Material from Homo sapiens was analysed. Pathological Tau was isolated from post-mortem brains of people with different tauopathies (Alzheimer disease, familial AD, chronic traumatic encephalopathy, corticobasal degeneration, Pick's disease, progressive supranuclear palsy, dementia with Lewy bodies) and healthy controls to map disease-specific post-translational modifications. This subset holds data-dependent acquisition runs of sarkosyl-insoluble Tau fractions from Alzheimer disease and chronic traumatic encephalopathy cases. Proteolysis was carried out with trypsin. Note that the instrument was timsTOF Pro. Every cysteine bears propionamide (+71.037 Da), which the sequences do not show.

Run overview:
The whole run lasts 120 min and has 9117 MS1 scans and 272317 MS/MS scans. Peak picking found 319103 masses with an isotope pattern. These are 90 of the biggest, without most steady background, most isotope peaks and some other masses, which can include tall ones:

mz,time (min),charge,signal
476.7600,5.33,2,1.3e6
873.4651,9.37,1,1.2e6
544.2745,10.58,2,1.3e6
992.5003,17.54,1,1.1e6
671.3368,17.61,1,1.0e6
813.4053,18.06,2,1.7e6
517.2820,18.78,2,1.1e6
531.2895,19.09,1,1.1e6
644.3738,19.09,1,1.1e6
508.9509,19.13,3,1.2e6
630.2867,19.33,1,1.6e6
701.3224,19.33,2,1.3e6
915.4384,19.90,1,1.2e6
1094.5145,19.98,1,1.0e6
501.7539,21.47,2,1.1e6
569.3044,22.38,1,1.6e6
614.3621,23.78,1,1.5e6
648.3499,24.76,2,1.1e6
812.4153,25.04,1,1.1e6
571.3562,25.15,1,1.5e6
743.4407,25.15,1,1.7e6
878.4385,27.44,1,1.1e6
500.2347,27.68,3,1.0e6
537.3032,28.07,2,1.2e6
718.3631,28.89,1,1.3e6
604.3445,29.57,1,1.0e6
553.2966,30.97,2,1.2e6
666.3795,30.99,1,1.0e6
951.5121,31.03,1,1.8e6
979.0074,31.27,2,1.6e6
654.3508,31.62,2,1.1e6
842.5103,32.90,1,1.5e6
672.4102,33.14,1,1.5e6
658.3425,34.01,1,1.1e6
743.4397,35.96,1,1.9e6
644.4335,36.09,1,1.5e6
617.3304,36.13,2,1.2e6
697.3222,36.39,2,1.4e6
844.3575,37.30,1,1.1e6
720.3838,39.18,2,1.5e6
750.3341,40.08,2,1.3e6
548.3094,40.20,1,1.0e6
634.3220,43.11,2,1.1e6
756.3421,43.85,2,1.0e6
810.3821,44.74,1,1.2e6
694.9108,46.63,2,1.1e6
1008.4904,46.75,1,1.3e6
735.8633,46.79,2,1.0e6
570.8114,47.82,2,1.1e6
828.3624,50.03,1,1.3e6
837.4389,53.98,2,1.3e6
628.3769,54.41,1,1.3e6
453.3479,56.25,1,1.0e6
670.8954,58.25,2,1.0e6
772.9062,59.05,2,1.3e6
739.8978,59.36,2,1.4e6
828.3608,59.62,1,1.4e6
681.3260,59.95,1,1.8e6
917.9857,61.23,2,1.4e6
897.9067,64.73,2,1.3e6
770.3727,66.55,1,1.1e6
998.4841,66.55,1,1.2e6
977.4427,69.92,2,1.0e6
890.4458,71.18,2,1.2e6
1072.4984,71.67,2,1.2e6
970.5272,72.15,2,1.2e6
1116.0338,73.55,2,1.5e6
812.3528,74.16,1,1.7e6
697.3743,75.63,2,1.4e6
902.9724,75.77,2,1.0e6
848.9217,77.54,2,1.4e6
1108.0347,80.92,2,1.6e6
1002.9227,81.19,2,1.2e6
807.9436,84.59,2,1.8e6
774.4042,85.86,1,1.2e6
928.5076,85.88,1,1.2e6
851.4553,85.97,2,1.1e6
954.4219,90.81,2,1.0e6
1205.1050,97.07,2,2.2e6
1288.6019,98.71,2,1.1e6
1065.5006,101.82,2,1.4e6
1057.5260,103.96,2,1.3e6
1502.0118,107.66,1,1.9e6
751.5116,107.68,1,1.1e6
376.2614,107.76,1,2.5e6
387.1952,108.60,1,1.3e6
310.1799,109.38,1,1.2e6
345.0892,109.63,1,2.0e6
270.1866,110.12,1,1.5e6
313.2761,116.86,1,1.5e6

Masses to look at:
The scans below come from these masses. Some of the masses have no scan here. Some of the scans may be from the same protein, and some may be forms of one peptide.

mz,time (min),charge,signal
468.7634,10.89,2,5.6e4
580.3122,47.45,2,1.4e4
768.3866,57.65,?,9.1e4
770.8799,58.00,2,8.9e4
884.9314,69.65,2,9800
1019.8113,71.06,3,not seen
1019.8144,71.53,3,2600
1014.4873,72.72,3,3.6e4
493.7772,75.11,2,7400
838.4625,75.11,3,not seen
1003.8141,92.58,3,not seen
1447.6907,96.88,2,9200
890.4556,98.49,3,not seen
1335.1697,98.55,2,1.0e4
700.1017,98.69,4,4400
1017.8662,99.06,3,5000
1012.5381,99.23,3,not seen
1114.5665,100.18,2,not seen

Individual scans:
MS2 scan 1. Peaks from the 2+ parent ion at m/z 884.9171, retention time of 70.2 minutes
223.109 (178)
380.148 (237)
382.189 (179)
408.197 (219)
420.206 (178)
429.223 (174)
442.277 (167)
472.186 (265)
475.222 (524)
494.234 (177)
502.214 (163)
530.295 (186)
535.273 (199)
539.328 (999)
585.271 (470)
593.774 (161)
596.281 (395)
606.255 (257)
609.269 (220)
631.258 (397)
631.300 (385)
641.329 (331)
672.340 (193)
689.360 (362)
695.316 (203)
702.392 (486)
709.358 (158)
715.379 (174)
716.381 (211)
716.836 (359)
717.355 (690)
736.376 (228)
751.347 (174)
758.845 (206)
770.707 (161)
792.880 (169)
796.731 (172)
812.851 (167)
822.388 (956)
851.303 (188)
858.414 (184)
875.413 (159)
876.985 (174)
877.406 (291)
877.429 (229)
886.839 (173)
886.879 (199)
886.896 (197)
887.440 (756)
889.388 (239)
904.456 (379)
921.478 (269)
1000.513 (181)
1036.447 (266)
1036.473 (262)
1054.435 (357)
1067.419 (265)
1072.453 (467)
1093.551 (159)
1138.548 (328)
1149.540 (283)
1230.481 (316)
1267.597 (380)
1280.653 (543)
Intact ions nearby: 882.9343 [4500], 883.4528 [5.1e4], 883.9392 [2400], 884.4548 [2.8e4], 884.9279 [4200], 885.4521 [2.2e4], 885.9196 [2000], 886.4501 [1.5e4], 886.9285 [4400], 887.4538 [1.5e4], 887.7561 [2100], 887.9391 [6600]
Peak annotations: 442.28 (y4), 539.33 (y5 +P), 702.39 (y6 +Y), 904.46 (y8 +SD), 1138.55 (y10 +SF), 1267.60 (y11 +E), 502.21 (b4), 631.26 (b5 +E), 1067.42 (b9), 1230.48 (b10 +Y)
What it could be:
- PMCVESFSDYPPLGR	more likely than not
From: Elongation factor 1-alpha 1 (EEF1A1, P68104) (or a close relative), if the peptide is right

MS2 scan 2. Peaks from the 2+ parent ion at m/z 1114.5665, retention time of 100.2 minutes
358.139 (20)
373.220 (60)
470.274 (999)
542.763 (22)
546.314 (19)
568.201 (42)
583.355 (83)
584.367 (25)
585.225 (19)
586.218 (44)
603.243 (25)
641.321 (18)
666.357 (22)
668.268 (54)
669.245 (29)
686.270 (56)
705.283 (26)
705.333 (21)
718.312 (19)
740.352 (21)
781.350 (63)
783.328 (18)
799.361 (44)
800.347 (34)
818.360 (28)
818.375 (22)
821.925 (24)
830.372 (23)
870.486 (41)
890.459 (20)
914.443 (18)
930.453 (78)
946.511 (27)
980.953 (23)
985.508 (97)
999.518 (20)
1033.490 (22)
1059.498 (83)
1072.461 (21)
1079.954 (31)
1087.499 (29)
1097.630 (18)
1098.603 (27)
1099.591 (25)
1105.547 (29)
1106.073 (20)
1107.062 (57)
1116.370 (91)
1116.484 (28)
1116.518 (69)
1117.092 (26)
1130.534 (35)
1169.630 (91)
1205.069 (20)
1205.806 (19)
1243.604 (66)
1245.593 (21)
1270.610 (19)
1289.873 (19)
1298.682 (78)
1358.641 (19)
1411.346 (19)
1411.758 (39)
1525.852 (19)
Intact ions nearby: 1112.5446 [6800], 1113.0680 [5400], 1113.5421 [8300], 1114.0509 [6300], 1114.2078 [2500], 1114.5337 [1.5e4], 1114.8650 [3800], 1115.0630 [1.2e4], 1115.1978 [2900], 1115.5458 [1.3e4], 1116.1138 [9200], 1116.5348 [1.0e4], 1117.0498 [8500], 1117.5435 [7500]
Peak annotations: 373.22 (y3 +PTR), 470.27 (y4 +P), 583.36 (y5 +L), 870.49 (y7 +CI), 985.51 (y8 +D), 1098.60 (y9 +L), 1169.63 (y10 +A), 1298.68 (y11 +E), 1411.76 (y12 +L), 358.14 (b4), 603.24 (b7 +SGT), 930.45 (b10 +TLL), 1059.50 (b11 +E), 1130.53 (b12 +A), 1243.60 (b13 +L), 1358.64 (b14 +D), 641.32 (y11-NH3 2+), 585.23 (b7-H2O), 586.22 (b7-NH3), 686.27 (b8-H2O), 799.36 (b9-H2O), 800.35 (b9-NH3), 1105.55 (p-H2O 2+), 1106.07 (p-NH3 2+)
What it could be:
- DGNASGTTLLEALDCILPPTR	almost certain
From: Elongation factor 1-alpha 1 (EEF1A1, P68104) (or a close relative)

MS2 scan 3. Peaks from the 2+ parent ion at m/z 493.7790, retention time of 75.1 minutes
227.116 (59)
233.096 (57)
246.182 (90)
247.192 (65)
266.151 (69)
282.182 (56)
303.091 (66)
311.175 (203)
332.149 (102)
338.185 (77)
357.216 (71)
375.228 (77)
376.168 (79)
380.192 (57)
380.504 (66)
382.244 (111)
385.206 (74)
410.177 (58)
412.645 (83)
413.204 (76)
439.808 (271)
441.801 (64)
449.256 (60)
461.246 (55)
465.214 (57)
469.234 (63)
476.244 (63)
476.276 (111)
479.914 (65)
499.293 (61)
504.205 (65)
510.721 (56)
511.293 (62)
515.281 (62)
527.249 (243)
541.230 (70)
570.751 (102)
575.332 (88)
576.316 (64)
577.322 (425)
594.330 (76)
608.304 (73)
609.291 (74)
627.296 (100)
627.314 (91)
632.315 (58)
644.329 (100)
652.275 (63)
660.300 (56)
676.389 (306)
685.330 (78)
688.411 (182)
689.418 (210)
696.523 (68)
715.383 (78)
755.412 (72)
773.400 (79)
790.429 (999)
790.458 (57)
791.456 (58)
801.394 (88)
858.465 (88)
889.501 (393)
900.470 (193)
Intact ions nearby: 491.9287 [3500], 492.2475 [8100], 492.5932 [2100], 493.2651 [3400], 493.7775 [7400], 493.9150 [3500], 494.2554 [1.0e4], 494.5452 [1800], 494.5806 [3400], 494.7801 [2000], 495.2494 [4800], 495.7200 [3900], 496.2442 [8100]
Peak annotations: 246.18 (y2 +VK), 375.23 (y3 +E), 476.28 (y4 +T), 577.32 (y5 +T), 676.39 (y6 +V), 790.43 (y7 +N), 889.50 (y8 +V), 311.18 (b3 +PVN), 511.29 (b5 +VT), 357.22 (y3-H2O), 773.40 (y7-NH3), 594.33 (b6-H2O), 332.15 (int(TTE))
What it could be:
- PVNVTTEVK	almost certain
From: Elongation factor 1-alpha 1 (EEF1A1, P68104) (or a close relative)

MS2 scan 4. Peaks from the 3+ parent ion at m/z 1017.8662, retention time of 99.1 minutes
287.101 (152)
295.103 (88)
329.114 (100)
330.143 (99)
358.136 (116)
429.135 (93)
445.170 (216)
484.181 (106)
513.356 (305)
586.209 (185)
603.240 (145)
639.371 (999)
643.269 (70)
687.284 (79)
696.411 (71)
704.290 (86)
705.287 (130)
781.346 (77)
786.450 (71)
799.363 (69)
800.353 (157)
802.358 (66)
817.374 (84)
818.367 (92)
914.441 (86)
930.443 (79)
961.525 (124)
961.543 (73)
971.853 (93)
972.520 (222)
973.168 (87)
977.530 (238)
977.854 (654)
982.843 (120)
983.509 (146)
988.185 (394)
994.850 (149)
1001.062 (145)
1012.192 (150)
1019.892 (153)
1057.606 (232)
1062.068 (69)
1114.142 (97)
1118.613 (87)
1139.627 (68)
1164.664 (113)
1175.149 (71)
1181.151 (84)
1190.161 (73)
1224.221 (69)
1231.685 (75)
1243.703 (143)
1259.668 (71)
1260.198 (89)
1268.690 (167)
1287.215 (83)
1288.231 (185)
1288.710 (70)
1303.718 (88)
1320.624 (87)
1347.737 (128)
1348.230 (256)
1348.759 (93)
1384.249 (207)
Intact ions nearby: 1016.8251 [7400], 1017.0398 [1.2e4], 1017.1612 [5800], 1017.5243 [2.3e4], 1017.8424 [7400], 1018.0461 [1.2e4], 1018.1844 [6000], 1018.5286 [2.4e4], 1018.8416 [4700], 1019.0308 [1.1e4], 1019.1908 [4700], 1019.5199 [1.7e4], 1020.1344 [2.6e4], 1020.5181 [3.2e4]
Peak annotations: none
What it could be: unknown

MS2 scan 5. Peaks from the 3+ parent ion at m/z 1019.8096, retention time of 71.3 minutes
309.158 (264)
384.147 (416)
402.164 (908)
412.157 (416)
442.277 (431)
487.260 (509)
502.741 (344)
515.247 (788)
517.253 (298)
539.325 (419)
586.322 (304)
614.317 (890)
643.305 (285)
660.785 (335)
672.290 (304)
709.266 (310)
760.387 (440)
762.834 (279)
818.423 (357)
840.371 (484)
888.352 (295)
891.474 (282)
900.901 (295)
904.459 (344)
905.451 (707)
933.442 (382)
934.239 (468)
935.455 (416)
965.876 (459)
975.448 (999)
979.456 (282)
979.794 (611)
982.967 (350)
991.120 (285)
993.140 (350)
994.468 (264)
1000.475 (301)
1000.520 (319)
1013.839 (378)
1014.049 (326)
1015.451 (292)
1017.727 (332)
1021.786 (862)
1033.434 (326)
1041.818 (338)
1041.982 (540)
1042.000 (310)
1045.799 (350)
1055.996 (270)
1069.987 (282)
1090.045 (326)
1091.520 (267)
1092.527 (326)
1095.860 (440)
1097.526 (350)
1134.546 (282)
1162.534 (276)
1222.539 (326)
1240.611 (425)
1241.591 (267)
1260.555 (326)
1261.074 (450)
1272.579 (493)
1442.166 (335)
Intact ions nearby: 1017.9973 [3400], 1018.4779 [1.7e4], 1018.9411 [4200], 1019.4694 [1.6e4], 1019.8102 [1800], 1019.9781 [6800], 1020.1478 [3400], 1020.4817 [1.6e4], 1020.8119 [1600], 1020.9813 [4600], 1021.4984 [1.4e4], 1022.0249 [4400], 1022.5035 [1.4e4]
Peak annotations: 442.28 (y4), 539.33 (y5 +P), 904.46 (y8 +SDY), 900.90 (y15 2+), 1041.98 (y18 2+ +PGK), 1091.52 (y19 2+ +V), 1222.54 (y21 2+ +DM(ox)), 933.44 (y25 3+), 402.16 (b5), 515.25 (b6 +I), 614.32 (b7 +V), 975.45 (b10 +DM(ox)V), 1442.17 (b27 2+), 517.25 (y9-H2O 2+), 384.15 (b5-H2O), 586.32 (a7)
What it could be:
- SGDAAIVDM(ox)VPGKPM(diox)CVESFSDYPPLGR	less likely
From: Elongation factor 1-alpha 1 (EEF1A1, P68104) (or a close relative), if the peptide is right

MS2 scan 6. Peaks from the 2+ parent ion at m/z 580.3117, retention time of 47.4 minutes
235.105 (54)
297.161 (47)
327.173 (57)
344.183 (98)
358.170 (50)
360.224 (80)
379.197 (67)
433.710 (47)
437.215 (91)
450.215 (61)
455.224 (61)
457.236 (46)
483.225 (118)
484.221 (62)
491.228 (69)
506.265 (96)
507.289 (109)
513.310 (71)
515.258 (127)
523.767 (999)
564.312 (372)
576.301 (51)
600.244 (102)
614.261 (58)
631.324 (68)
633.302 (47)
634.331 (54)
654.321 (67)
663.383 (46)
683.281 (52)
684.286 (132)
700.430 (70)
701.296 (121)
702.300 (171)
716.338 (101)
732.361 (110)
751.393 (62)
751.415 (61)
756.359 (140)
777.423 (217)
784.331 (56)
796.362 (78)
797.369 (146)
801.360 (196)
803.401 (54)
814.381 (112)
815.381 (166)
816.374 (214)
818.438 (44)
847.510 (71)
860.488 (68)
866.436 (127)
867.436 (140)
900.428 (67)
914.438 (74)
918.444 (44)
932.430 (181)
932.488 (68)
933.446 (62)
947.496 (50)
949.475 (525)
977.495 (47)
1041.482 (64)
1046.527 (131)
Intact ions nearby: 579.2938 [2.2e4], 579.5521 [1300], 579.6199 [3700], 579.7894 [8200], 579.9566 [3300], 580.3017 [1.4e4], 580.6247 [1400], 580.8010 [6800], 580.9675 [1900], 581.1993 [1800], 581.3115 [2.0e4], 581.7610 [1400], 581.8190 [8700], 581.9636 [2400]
Peak annotations: 360.22 (y3 +NVK), 507.29 (y4 +F), 564.31 (y5 +G), 663.38 (y6 +V), 777.42 (y7 +N), 949.48 (y9 +GD), 1046.53 (y10 +P), 523.77 (y10 2+), 914.44 (b9), 515.26 (y10-NH3 2+)
What it could be:
- LPGDNVGFNVK	almost certain
From: Elongation factor 1-alpha 1 (EEF1A1, P68104) (or a close relative)

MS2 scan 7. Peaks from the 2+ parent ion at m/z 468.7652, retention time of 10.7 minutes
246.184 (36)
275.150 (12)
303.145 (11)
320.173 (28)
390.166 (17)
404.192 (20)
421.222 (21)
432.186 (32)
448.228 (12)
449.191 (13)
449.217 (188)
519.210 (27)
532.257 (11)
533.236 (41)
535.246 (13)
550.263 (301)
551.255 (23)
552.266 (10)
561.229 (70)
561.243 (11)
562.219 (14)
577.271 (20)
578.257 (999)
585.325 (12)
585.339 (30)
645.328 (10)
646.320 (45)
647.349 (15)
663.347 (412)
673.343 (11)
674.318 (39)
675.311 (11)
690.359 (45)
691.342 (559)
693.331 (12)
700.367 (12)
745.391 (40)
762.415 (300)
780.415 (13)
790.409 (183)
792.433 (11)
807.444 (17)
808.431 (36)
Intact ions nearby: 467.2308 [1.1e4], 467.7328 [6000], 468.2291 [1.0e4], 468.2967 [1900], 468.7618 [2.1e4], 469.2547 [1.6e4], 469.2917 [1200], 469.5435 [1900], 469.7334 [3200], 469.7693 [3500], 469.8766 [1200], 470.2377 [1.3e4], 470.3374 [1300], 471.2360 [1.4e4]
Peak annotations: 246.18 (y2 +VK), 780.42 (y6), 320.17 (b2 +RY), 449.22 (b3 +E), 578.26 (b4 +E), 691.34 (b5 +I), 790.41 (b6 +V), 303.15 (b2-NH3), 432.19 (b3-NH3), 561.23 (b4-NH3), 674.32 (b5-NH3), 421.22 (a3), 550.26 (a4), 663.35 (a5), 762.42 (a6)
What it could be:
- RYEEIVK	highly likely
From: Elongation factor 1-alpha 1 (EEF1A1, P68104) (or a close relative)

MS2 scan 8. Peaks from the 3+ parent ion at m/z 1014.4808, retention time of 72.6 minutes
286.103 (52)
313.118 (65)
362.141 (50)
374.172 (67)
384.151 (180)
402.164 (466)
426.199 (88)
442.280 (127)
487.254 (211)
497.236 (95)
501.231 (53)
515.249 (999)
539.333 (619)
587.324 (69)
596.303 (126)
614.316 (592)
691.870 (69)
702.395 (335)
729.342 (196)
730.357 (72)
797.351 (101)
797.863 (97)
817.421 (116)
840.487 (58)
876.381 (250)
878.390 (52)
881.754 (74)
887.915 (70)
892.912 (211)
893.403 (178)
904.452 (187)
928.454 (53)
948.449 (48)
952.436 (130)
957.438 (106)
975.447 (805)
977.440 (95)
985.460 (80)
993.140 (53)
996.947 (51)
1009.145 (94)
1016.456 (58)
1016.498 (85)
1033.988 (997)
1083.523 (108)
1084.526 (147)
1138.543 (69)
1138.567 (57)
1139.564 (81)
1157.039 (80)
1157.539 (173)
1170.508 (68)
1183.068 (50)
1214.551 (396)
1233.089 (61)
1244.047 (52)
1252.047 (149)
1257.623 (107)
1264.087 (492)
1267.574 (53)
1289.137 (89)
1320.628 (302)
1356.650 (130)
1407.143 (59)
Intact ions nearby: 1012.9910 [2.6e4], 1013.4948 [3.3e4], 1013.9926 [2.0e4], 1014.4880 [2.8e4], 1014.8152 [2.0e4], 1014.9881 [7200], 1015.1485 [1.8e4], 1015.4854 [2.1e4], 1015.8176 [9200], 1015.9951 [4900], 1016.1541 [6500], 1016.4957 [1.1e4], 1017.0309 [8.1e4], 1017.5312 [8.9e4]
Peak annotations: 442.28 (y4), 539.33 (y5 +P), 702.40 (y6 +Y), 817.42 (y7 +D), 904.45 (y8 +S), 1138.54 (y10 +SF), 892.91 (y15 2+), 985.46 (y17 2+ +GK), 1033.99 (y18 2+ +P), 1083.52 (y19 2+ +V), 1157.04 (y20 2+ +M(ox)), 1214.55 (y21 2+ +D), 1264.09 (y22 2+ +V), 1320.63 (y23 2+ +I), 402.16 (b5), 515.25 (b6 +I), 614.32 (b7 +V), 729.34 (b8 +D), 876.38 (b9 +M(ox)), 975.45 (b10 +V), 1257.62 (b13 +PGK), 887.92 (b17 2+), 952.44 (b18 2+ +E), 1170.51 (b22 2+), 1252.05 (b23 2+ +Y), 948.45 (y16-NH3 2+), 313.12 (b4-H2O), 384.15 (b5-H2O), 497.24 (b6-H2O), 596.30 (b7-H2O), 957.44 (b10-H2O), 487.25 (a6), 993.14 (p-CH4SO 3+), 362.14 (int(VDM(ox))), 1157.54 (y20 2+ isotope)
What it could be:
- SGDAAIVDM(ox)VPGKPM(ox)CVESFSDYPPLGR	almost certain
From: Elongation factor 1-alpha 1 (EEF1A1, P68104) (or a close relative)

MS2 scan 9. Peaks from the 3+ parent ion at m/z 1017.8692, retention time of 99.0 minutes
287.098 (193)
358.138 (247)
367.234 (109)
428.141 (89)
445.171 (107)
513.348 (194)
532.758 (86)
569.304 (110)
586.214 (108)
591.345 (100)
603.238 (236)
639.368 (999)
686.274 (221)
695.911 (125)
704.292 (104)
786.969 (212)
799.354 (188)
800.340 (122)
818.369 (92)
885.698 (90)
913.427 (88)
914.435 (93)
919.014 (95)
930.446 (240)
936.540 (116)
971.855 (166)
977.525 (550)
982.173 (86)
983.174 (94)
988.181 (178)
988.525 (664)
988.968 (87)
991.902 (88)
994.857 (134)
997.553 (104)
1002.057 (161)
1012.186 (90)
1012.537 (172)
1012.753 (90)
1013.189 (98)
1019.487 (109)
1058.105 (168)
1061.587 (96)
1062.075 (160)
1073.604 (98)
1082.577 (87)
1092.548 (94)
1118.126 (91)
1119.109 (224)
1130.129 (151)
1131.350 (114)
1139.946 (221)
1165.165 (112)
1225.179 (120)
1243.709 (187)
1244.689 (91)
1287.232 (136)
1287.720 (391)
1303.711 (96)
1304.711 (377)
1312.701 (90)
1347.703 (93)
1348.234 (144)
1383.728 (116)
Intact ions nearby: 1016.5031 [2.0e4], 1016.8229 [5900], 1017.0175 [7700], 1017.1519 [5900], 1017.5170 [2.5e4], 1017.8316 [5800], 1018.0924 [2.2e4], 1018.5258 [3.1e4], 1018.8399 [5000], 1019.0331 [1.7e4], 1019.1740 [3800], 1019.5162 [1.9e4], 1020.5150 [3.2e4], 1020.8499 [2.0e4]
Peak annotations: none
What it could be: unknown

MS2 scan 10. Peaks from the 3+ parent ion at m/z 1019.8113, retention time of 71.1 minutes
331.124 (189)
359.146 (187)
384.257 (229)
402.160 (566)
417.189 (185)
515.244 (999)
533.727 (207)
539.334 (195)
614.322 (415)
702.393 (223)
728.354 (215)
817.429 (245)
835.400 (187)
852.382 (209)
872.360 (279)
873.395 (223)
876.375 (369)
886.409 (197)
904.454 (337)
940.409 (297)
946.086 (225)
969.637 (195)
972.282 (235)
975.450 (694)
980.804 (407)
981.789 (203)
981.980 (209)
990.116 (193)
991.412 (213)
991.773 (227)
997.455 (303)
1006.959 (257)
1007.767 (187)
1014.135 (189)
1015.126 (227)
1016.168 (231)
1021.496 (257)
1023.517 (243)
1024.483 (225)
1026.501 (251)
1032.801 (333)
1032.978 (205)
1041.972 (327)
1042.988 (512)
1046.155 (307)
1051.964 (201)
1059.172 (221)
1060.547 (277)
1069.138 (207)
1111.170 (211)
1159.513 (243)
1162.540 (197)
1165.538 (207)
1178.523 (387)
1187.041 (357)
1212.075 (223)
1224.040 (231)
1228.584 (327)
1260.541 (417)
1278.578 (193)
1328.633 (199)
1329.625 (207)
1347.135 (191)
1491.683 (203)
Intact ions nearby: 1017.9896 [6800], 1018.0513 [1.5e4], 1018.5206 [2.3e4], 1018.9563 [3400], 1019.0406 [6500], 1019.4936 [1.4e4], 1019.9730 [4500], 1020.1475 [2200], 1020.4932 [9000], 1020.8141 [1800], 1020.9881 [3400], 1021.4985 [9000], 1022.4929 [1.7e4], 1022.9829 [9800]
Peak annotations: 539.33 (y5), 702.39 (y6 +Y), 817.43 (y7 +D), 904.45 (y8 +S), 852.38 (y14 2+), 1041.97 (y18 2+), 1328.63 (y23 2+), 331.12 (b4), 402.16 (b5 +A), 515.24 (b6 +I), 614.32 (b7 +V), 876.38 (b9 +DM(ox)), 975.45 (b10 +V), 1178.52 (b22 2+), 1032.98 (y18-H2O 2+), 1014.14 (p-NH3 3+)
What it could be:
- SGDAAIVDM(ox)VPGKPM(diox)CVESFSDYPPLGR	less likely
From: Elongation factor 1-alpha 1 (EEF1A1, P68104) (or a close relative), if the peptide is right

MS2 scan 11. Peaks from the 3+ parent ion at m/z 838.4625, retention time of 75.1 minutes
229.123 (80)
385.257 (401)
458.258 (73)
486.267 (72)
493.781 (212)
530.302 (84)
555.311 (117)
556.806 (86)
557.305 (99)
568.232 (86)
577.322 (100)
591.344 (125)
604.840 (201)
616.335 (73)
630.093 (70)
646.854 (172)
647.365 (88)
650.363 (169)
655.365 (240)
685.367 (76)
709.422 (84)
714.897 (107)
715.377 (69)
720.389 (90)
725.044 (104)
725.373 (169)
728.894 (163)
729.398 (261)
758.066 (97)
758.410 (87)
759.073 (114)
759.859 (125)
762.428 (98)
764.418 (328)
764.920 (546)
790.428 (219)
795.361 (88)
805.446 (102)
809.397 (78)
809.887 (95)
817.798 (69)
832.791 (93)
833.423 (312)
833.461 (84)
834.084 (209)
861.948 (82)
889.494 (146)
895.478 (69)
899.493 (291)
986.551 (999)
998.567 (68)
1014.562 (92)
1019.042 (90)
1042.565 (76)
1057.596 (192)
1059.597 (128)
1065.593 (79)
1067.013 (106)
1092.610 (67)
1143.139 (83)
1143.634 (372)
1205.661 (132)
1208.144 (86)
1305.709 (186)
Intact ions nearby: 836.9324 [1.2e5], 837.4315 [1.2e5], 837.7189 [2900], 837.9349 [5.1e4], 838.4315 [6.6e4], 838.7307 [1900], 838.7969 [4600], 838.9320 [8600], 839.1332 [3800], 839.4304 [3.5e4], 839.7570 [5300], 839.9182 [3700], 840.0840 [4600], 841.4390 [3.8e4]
Peak annotations: none
What it could be: none found

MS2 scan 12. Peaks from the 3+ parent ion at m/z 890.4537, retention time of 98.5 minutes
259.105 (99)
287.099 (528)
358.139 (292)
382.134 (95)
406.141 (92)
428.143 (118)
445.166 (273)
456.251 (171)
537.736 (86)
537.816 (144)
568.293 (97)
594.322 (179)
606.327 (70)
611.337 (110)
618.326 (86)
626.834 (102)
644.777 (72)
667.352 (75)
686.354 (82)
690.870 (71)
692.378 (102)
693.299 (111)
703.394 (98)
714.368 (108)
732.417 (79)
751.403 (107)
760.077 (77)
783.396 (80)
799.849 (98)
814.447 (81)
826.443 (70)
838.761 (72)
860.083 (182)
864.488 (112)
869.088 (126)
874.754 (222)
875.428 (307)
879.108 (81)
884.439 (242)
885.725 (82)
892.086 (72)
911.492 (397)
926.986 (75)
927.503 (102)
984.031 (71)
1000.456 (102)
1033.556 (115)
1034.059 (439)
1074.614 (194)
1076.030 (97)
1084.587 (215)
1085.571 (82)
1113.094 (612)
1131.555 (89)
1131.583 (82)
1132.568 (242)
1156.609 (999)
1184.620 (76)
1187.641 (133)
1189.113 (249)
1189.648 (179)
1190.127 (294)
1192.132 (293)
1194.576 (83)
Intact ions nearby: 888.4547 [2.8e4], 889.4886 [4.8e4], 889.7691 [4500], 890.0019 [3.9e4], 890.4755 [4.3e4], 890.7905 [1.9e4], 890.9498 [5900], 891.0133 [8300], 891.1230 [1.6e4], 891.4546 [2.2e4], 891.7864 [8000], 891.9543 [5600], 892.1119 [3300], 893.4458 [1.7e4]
Against scan 2, the neutral mass is about 441.22 Da heavier. Recurring here: that scan's b4. Moved by the same mass: scan 2's y3 to 814.45 (y7 here), y4 to 911.49 (y8 here).
Peak annotations: 814.45 (y7), 911.49 (y8 +P), 456.25 (y8 2+), 926.99 (y16 2+), 1034.06 (y18 2+ +TL), 1084.59 (y19 2+ +T), 1113.09 (y20 2+ +G), 1156.61 (y21 2+ +S), 1192.13 (y22 2+ +A), 287.10 (b3 +DGN), 358.14 (b4 +A), 445.17 (b5 +S), 428.14 (b5-NH3), 259.11 (a3), 884.44 (p-H2O 3+)
What it could be:
- DGNASGTTLLEALDCILPPTRPTDK	highly likely
From: Elongation factor 1-alpha 1 (EEF1A1, P68104) (or a close relative)

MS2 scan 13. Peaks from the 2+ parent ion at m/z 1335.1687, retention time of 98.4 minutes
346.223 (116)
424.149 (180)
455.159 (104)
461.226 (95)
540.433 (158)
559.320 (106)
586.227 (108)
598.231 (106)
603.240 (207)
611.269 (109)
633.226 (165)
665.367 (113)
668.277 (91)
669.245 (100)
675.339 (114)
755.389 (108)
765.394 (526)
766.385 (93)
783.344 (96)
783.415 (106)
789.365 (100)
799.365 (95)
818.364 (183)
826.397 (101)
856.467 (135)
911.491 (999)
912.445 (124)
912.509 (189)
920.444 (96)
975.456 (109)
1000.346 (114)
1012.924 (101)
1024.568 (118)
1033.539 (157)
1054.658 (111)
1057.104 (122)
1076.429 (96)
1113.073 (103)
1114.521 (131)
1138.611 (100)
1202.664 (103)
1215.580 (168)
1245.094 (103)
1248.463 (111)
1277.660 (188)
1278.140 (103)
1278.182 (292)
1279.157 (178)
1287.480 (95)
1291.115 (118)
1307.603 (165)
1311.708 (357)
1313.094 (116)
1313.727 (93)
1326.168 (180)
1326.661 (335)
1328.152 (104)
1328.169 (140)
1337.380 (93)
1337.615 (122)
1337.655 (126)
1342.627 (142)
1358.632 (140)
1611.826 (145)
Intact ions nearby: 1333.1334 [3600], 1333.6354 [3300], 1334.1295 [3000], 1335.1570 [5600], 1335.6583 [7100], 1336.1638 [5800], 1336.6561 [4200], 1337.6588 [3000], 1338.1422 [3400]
Relative to scan 2, the neutral mass is about 441.20 Da heavier. Shared peaks include that scan's b7 and b14. Shifted by that mass: that scan's y4 to 911.49 (y8 here), y5 to 1024.57 (y9 here), y7 to 1311.71 (y11 here).
Peak annotations: 911.49 (y8), 1024.57 (y9 +L), 1311.71 (y11 +CI), 1277.66 (y24 2+), 603.24 (b7), 1358.63 (b14), 799.37 (b9-H2O), 912.45 (b10-H2O), 1326.17 (p-H2O 2+), 1326.66 (p-NH3 2+)
What it could be:
- DGNASGTTLLEALDCILPPTRPTDK	about even
From: Elongation factor 1-alpha 1 (EEF1A1, P68104) (or a close relative), if the peptide is right

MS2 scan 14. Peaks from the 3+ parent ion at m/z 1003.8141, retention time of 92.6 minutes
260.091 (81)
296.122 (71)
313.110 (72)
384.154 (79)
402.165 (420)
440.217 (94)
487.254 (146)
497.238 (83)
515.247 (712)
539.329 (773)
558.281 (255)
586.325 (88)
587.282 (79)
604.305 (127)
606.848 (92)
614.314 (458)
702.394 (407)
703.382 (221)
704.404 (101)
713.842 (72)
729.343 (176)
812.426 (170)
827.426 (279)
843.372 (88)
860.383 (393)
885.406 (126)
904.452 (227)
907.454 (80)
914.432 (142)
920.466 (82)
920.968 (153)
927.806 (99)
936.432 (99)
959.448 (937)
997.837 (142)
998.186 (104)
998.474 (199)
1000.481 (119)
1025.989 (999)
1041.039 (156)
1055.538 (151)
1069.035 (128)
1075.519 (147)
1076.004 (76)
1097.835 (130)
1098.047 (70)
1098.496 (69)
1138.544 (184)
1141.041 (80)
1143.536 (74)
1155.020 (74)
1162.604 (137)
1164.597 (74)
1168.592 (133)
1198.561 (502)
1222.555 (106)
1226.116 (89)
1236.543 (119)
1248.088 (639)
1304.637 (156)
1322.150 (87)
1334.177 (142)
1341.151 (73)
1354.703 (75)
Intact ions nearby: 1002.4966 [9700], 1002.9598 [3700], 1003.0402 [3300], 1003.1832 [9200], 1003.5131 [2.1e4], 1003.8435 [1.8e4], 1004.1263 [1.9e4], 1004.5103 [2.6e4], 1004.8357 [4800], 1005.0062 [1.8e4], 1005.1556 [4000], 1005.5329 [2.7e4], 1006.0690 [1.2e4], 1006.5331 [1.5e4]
Compared with scan 8, the neutral mass is about 32.00 Da lighter. Recurring here: that scan's b5, b6, b7, b8, y5, y6, y8 and y10. Moved by the same mass, divided by the ion's charge: that scan's b18 2+ to 936.43, y20 2+ to 1141.04, y21 2+ to 1198.56, y22 2+ to 1248.09, y23 2+ to 1304.64.
Peak annotations: 539.33 (y5), 702.39 (y6 +Y), 904.45 (y8 +SD), 1138.54 (y10 +SF), 1025.99 (y18 2+), 1075.52 (y19 2+ +V), 1141.04 (y20 2+ +M), 1198.56 (y21 2+ +D), 1248.09 (y22 2+ +V), 1304.64 (y23 2+ +I), 260.09 (b3 +SGD), 402.17 (b5 +AA), 515.25 (b6 +I), 614.31 (b7 +V), 729.34 (b8 +D), 860.38 (b9 +M), 959.45 (b10 +V), 936.43 (b18 2+), 313.11 (b4-H2O), 384.15 (b5-H2O), 497.24 (b6-H2O), 487.25 (a6)
What it could be:
- SGDAAIVDMVPGKPMCVESFSDYPPLGR	highly likely
From: Elongation factor 1-alpha 1 (EEF1A1, P68104) (or a close relative)
Further peaks fit a co-eluting peptide: VELSEQQLQLWPSDVDKLSPTDNLPR (3+), giving 558.28 (b5), 812.43 (y7), 1055.54 (b9), 1354.70 (b11)

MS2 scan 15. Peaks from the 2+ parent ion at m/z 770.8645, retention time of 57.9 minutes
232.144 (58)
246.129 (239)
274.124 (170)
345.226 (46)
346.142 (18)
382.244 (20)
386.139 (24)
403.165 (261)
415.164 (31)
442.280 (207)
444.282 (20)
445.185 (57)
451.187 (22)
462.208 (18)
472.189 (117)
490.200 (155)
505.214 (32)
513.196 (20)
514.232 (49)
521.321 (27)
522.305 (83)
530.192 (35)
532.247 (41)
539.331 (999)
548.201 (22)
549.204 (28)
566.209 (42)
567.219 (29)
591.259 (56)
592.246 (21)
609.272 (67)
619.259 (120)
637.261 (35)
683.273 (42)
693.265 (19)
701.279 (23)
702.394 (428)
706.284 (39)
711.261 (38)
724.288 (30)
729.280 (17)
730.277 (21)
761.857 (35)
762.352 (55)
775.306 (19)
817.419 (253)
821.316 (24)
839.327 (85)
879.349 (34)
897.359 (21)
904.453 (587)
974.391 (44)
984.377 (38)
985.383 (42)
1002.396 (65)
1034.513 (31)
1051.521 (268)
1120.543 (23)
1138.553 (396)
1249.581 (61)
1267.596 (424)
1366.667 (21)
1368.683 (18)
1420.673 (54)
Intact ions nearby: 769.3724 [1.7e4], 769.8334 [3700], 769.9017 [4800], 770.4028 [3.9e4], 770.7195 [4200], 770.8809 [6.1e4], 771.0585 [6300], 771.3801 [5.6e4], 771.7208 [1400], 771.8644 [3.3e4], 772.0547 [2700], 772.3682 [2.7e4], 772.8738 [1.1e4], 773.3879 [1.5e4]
Against scan 14, this peptide measures about 1468.71 Da lighter. Shared peaks include that scan's y5, y6, y8 and y10.
Peak annotations: 232.14 (y2 +GR), 345.23 (y3 +L), 442.28 (y4 +P), 539.33 (y5 +P), 702.39 (y6 +Y), 817.42 (y7 +D), 904.45 (y8 +S), 1051.52 (y9 +F), 1138.55 (y10 +S), 1267.60 (y11 +E), 1366.67 (y12 +V), 274.12 (b2 +CV), 403.17 (b3 +E), 490.20 (b4 +S), 637.26 (b5 +F), 839.33 (b7 +SD), 1002.40 (b8 +Y), 522.31 (y5-NH3), 1120.54 (y10-H2O), 1249.58 (y11-H2O), 472.19 (b4-H2O), 619.26 (b5-H2O), 706.28 (b6-H2O), 821.32 (b7-H2O), 984.38 (b8-H2O), 246.13 (a2), 609.27 (a5), 974.39 (a8), 761.86 (p-H2O 2+), 762.35 (p-NH3 2+), 513.20 (int(FSDY)), 985.38 (b8-H2O isotope)
What it could be:
- CVESFSDYPPLGR	almost certain
From: Elongation factor 1-alpha 1 (EEF1A1, P68104) (or a close relative)

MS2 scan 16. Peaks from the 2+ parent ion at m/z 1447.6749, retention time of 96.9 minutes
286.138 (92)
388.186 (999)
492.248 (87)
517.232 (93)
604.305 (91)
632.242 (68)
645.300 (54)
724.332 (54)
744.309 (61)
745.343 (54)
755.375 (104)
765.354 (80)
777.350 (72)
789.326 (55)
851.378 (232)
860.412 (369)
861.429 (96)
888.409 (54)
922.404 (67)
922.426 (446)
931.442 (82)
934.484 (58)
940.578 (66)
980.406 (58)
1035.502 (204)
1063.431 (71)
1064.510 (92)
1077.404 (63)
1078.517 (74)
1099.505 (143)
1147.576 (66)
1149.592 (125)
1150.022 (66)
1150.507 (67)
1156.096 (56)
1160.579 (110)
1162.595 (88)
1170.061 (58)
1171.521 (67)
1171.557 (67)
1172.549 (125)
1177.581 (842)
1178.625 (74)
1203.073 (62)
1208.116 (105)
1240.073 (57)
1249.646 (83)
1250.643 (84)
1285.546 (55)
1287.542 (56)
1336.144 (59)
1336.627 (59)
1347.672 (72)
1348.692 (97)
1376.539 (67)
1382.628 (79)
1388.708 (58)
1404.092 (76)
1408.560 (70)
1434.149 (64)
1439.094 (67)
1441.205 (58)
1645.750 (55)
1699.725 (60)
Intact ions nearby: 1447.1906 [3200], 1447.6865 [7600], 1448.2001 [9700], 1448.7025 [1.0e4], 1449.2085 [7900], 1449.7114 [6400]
Peak annotations: 388.19 (y4), 517.23 (y5 +E), 777.35 (y7 +M(ox)L), 1063.43 (y10 +GDN), 860.41 (b8), 931.44 (b9 +A), 1078.52 (b10 +F), 1177.58 (b11 +V), 1699.73 (y16-H2O), 744.31 (b7-NH3), 1160.58 (b11-NH3), 1149.59 (a11)
What it could be:
- IGYNPDTVAFVPISGWNGDNM(ox)LEPSAN	highly likely
From: Elongation factor 1-alpha 1 (EEF1A1, P68104) (or a close relative)

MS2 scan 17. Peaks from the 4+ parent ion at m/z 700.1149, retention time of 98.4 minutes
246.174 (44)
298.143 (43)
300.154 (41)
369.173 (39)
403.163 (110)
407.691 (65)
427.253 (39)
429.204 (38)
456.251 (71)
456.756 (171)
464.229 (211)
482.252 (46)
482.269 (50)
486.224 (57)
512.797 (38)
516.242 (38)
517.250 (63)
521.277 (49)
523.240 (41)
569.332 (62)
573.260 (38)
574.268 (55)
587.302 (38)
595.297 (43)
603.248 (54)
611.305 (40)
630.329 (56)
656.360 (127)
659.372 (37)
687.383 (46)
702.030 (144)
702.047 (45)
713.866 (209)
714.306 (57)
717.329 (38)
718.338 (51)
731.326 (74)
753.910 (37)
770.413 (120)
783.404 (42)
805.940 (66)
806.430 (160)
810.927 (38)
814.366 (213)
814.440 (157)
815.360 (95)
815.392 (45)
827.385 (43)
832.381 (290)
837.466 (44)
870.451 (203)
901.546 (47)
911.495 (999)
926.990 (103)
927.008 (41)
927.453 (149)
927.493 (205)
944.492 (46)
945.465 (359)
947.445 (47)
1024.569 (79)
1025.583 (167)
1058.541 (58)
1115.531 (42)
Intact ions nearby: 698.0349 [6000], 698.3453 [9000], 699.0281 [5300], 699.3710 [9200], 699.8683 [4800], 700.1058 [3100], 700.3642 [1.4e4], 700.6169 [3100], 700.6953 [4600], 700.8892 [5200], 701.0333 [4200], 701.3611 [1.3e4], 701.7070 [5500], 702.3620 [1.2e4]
Against scan 12, this peptide measures about 128.09 Da heavier. Recurring here: that scan's y7, y8, y8 2+ and y16 2+. Moved by the same mass: that scan's b4 to 486.22 (b5 here), b5 to 573.26 (b6 here).
Peak annotations: 814.44 (y7), 911.50 (y8 +P), 456.25 (y8 2+), 1024.57 (y9 +L), 512.80 (y9 2+), 569.33 (y10 2+ +I), 656.36 (y11 2+ +C), 713.87 (y12 2+ +D), 770.41 (y13 2+ +L), 805.94 (y14 2+ +A), 870.45 (y15 2+ +E), 926.99 (y16 2+ +L), 486.22 (b5), 573.26 (b6 +S), 731.33 (b8 +GT), 832.38 (b9 +T), 945.47 (b10 +L), 1058.54 (b11 +L), 714.31 (b8-NH3), 814.37 (b9-H2O), 815.36 (b9-NH3), 407.69 (b9-H2O 2+), 927.45 (b10-H2O), 464.23 (b10-H2O 2+), 300.15 (int(ALD)), 403.16 (int(LDC)), 427.25 (int(LLEA)), 927.49 (y16 2+ isotope)
What it could be:
- KDGNASGTTLLEALDCILPPTRPTDK	almost certain
From: Elongation factor 1-alpha 1 (EEF1A1, P68104) (or a close relative)

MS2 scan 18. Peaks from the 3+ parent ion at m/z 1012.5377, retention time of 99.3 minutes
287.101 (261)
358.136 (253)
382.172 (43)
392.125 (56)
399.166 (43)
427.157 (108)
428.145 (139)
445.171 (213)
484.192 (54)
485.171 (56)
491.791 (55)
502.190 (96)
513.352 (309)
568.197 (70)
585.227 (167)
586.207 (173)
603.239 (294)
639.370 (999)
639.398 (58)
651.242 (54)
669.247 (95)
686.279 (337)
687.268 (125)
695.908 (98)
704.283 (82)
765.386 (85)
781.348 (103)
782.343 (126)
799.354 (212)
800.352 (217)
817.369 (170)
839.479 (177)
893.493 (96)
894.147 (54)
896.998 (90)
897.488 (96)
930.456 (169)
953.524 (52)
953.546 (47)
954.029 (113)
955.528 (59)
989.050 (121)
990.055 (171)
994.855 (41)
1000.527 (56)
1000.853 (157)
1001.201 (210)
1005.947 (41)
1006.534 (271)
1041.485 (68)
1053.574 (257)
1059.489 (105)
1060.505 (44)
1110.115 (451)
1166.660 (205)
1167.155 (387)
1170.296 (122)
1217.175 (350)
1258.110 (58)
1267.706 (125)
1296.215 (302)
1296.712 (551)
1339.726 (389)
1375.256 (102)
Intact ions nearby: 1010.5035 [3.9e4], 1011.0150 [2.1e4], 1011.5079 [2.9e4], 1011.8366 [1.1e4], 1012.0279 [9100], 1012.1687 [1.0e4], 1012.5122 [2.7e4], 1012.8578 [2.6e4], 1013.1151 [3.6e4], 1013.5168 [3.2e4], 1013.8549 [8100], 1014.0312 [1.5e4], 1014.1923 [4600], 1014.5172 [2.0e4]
Compared with scan 12, this peptide measures about 366.25 Da heavier. The peaks in common include that scan's b3, b4 and b5. Moved by the same mass, divided by the ion's charge: that scan's y8 2+ to 639.37 (y11 2+ here), y16 2+ to 1110.12 (y19 2+ here), y18 2+ to 1217.18 (y21 2+ here), y19 2+ to 1267.71 (y22 2+ here), y20 2+ to 1296.22 (y23 2+ here).
Peak annotations: 513.35 (y4), 491.79 (y8 2+), 639.37 (y11 2+ +PPT), 695.91 (y12 2+ +L), 839.48 (y14 2+ +CI), 897.00 (y15 2+ +D), 953.52 (y16 2+ +L), 989.05 (y17 2+ +A), 1053.57 (y18 2+ +E), 1110.12 (y19 2+ +L), 1166.66 (y20 2+ +L), 1217.18 (y21 2+ +T), 1267.71 (y22 2+ +T), 1296.22 (y23 2+ +G), 1339.73 (y24 2+ +S), 1375.26 (y25 2+ +A), 287.10 (b3 +DGN), 358.14 (b4 +A), 445.17 (b5 +S), 502.19 (b6 +G), 603.24 (b7 +T), 704.28 (b8 +T), 817.37 (b9 +L), 930.46 (b10 +L), 1059.49 (b11 +E), 427.16 (b5-H2O), 428.15 (b5-NH3), 585.23 (b7-H2O), 586.21 (b7-NH3), 686.28 (b8-H2O), 687.27 (b8-NH3), 799.35 (b9-H2O), 800.35 (b9-NH3), 1041.49 (b11-H2O), 1006.53 (p-H2O 3+), 954.03 (y16 2+ isotope), 1167.16 (y20 2+ isotope), 1296.71 (y23 2+ isotope)
What it could be:
- DGNASGTTLLEALDCILPPTRPTDKPLR	almost certain
From: Elongation factor 1-alpha 1 (EEF1A1, P68104) (or a close relative)

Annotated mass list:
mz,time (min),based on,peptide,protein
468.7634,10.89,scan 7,RYEEIVK,EEF1A1 (or a close relative)
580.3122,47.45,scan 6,LPGDNVGFNVK,EEF1A1 (or a close relative)
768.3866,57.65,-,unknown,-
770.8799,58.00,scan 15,CVESFSDYPPLGR,EEF1A1 (or a close relative)
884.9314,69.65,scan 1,PMCVESFSDYPPLGR (uncertain),"EEF1A1 (or a close relative), if the peptide is right"
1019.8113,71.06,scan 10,SGDAAIVDM(ox)VPGKPM(diox)CVESFSDYPPLGR (only a guess),"EEF1A1 (or a close relative), if the peptide is right"
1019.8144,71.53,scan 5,SGDAAIVDM(ox)VPGKPM(diox)CVESFSDYPPLGR (only a guess),"EEF1A1 (or a close relative), if the peptide is right"
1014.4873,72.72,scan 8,SGDAAIVDM(ox)VPGKPM(ox)CVESFSDYPPLGR,EEF1A1 (or a close relative)
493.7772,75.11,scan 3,PVNVTTEVK,EEF1A1 (or a close relative)
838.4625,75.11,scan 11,unknown,-
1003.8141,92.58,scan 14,SGDAAIVDMVPGKPMCVESFSDYPPLGR,EEF1A1 (or a close relative)
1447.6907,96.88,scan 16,IGYNPDTVAFVPISGWNGDNM(ox)LEPSAN,EEF1A1 (or a close relative)
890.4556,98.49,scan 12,DGNASGTTLLEALDCILPPTRPTDK,EEF1A1 (or a close relative)
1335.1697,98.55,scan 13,DGNASGTTLLEALDCILPPTRPTDK (uncertain),"EEF1A1 (or a close relative), if the peptide is right"
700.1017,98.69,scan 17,KDGNASGTTLLEALDCILPPTRPTDK,EEF1A1 (or a close relative)
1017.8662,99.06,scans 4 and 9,unknown,-
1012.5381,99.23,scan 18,DGNASGTTLLEALDCILPPTRPTDKPLR,EEF1A1 (or a close relative)
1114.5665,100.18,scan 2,DGNASGTTLLEALDCILPPTR,EEF1A1 (or a close relative)

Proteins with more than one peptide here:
- Scans 2, 3, 6, 7, 8, 12, 14, 15, 16, 17 and 18: 10 peptides of Elongation factor 1-alpha 1 (EEF1A1, P68104). These scans cover residues 166-172, 181-207, 219-247, 282-290, 303-313 and 396-423 of its 462 residues. Each could also come from a close relative. Scans 1, 5, 10 and 13 may belong here too.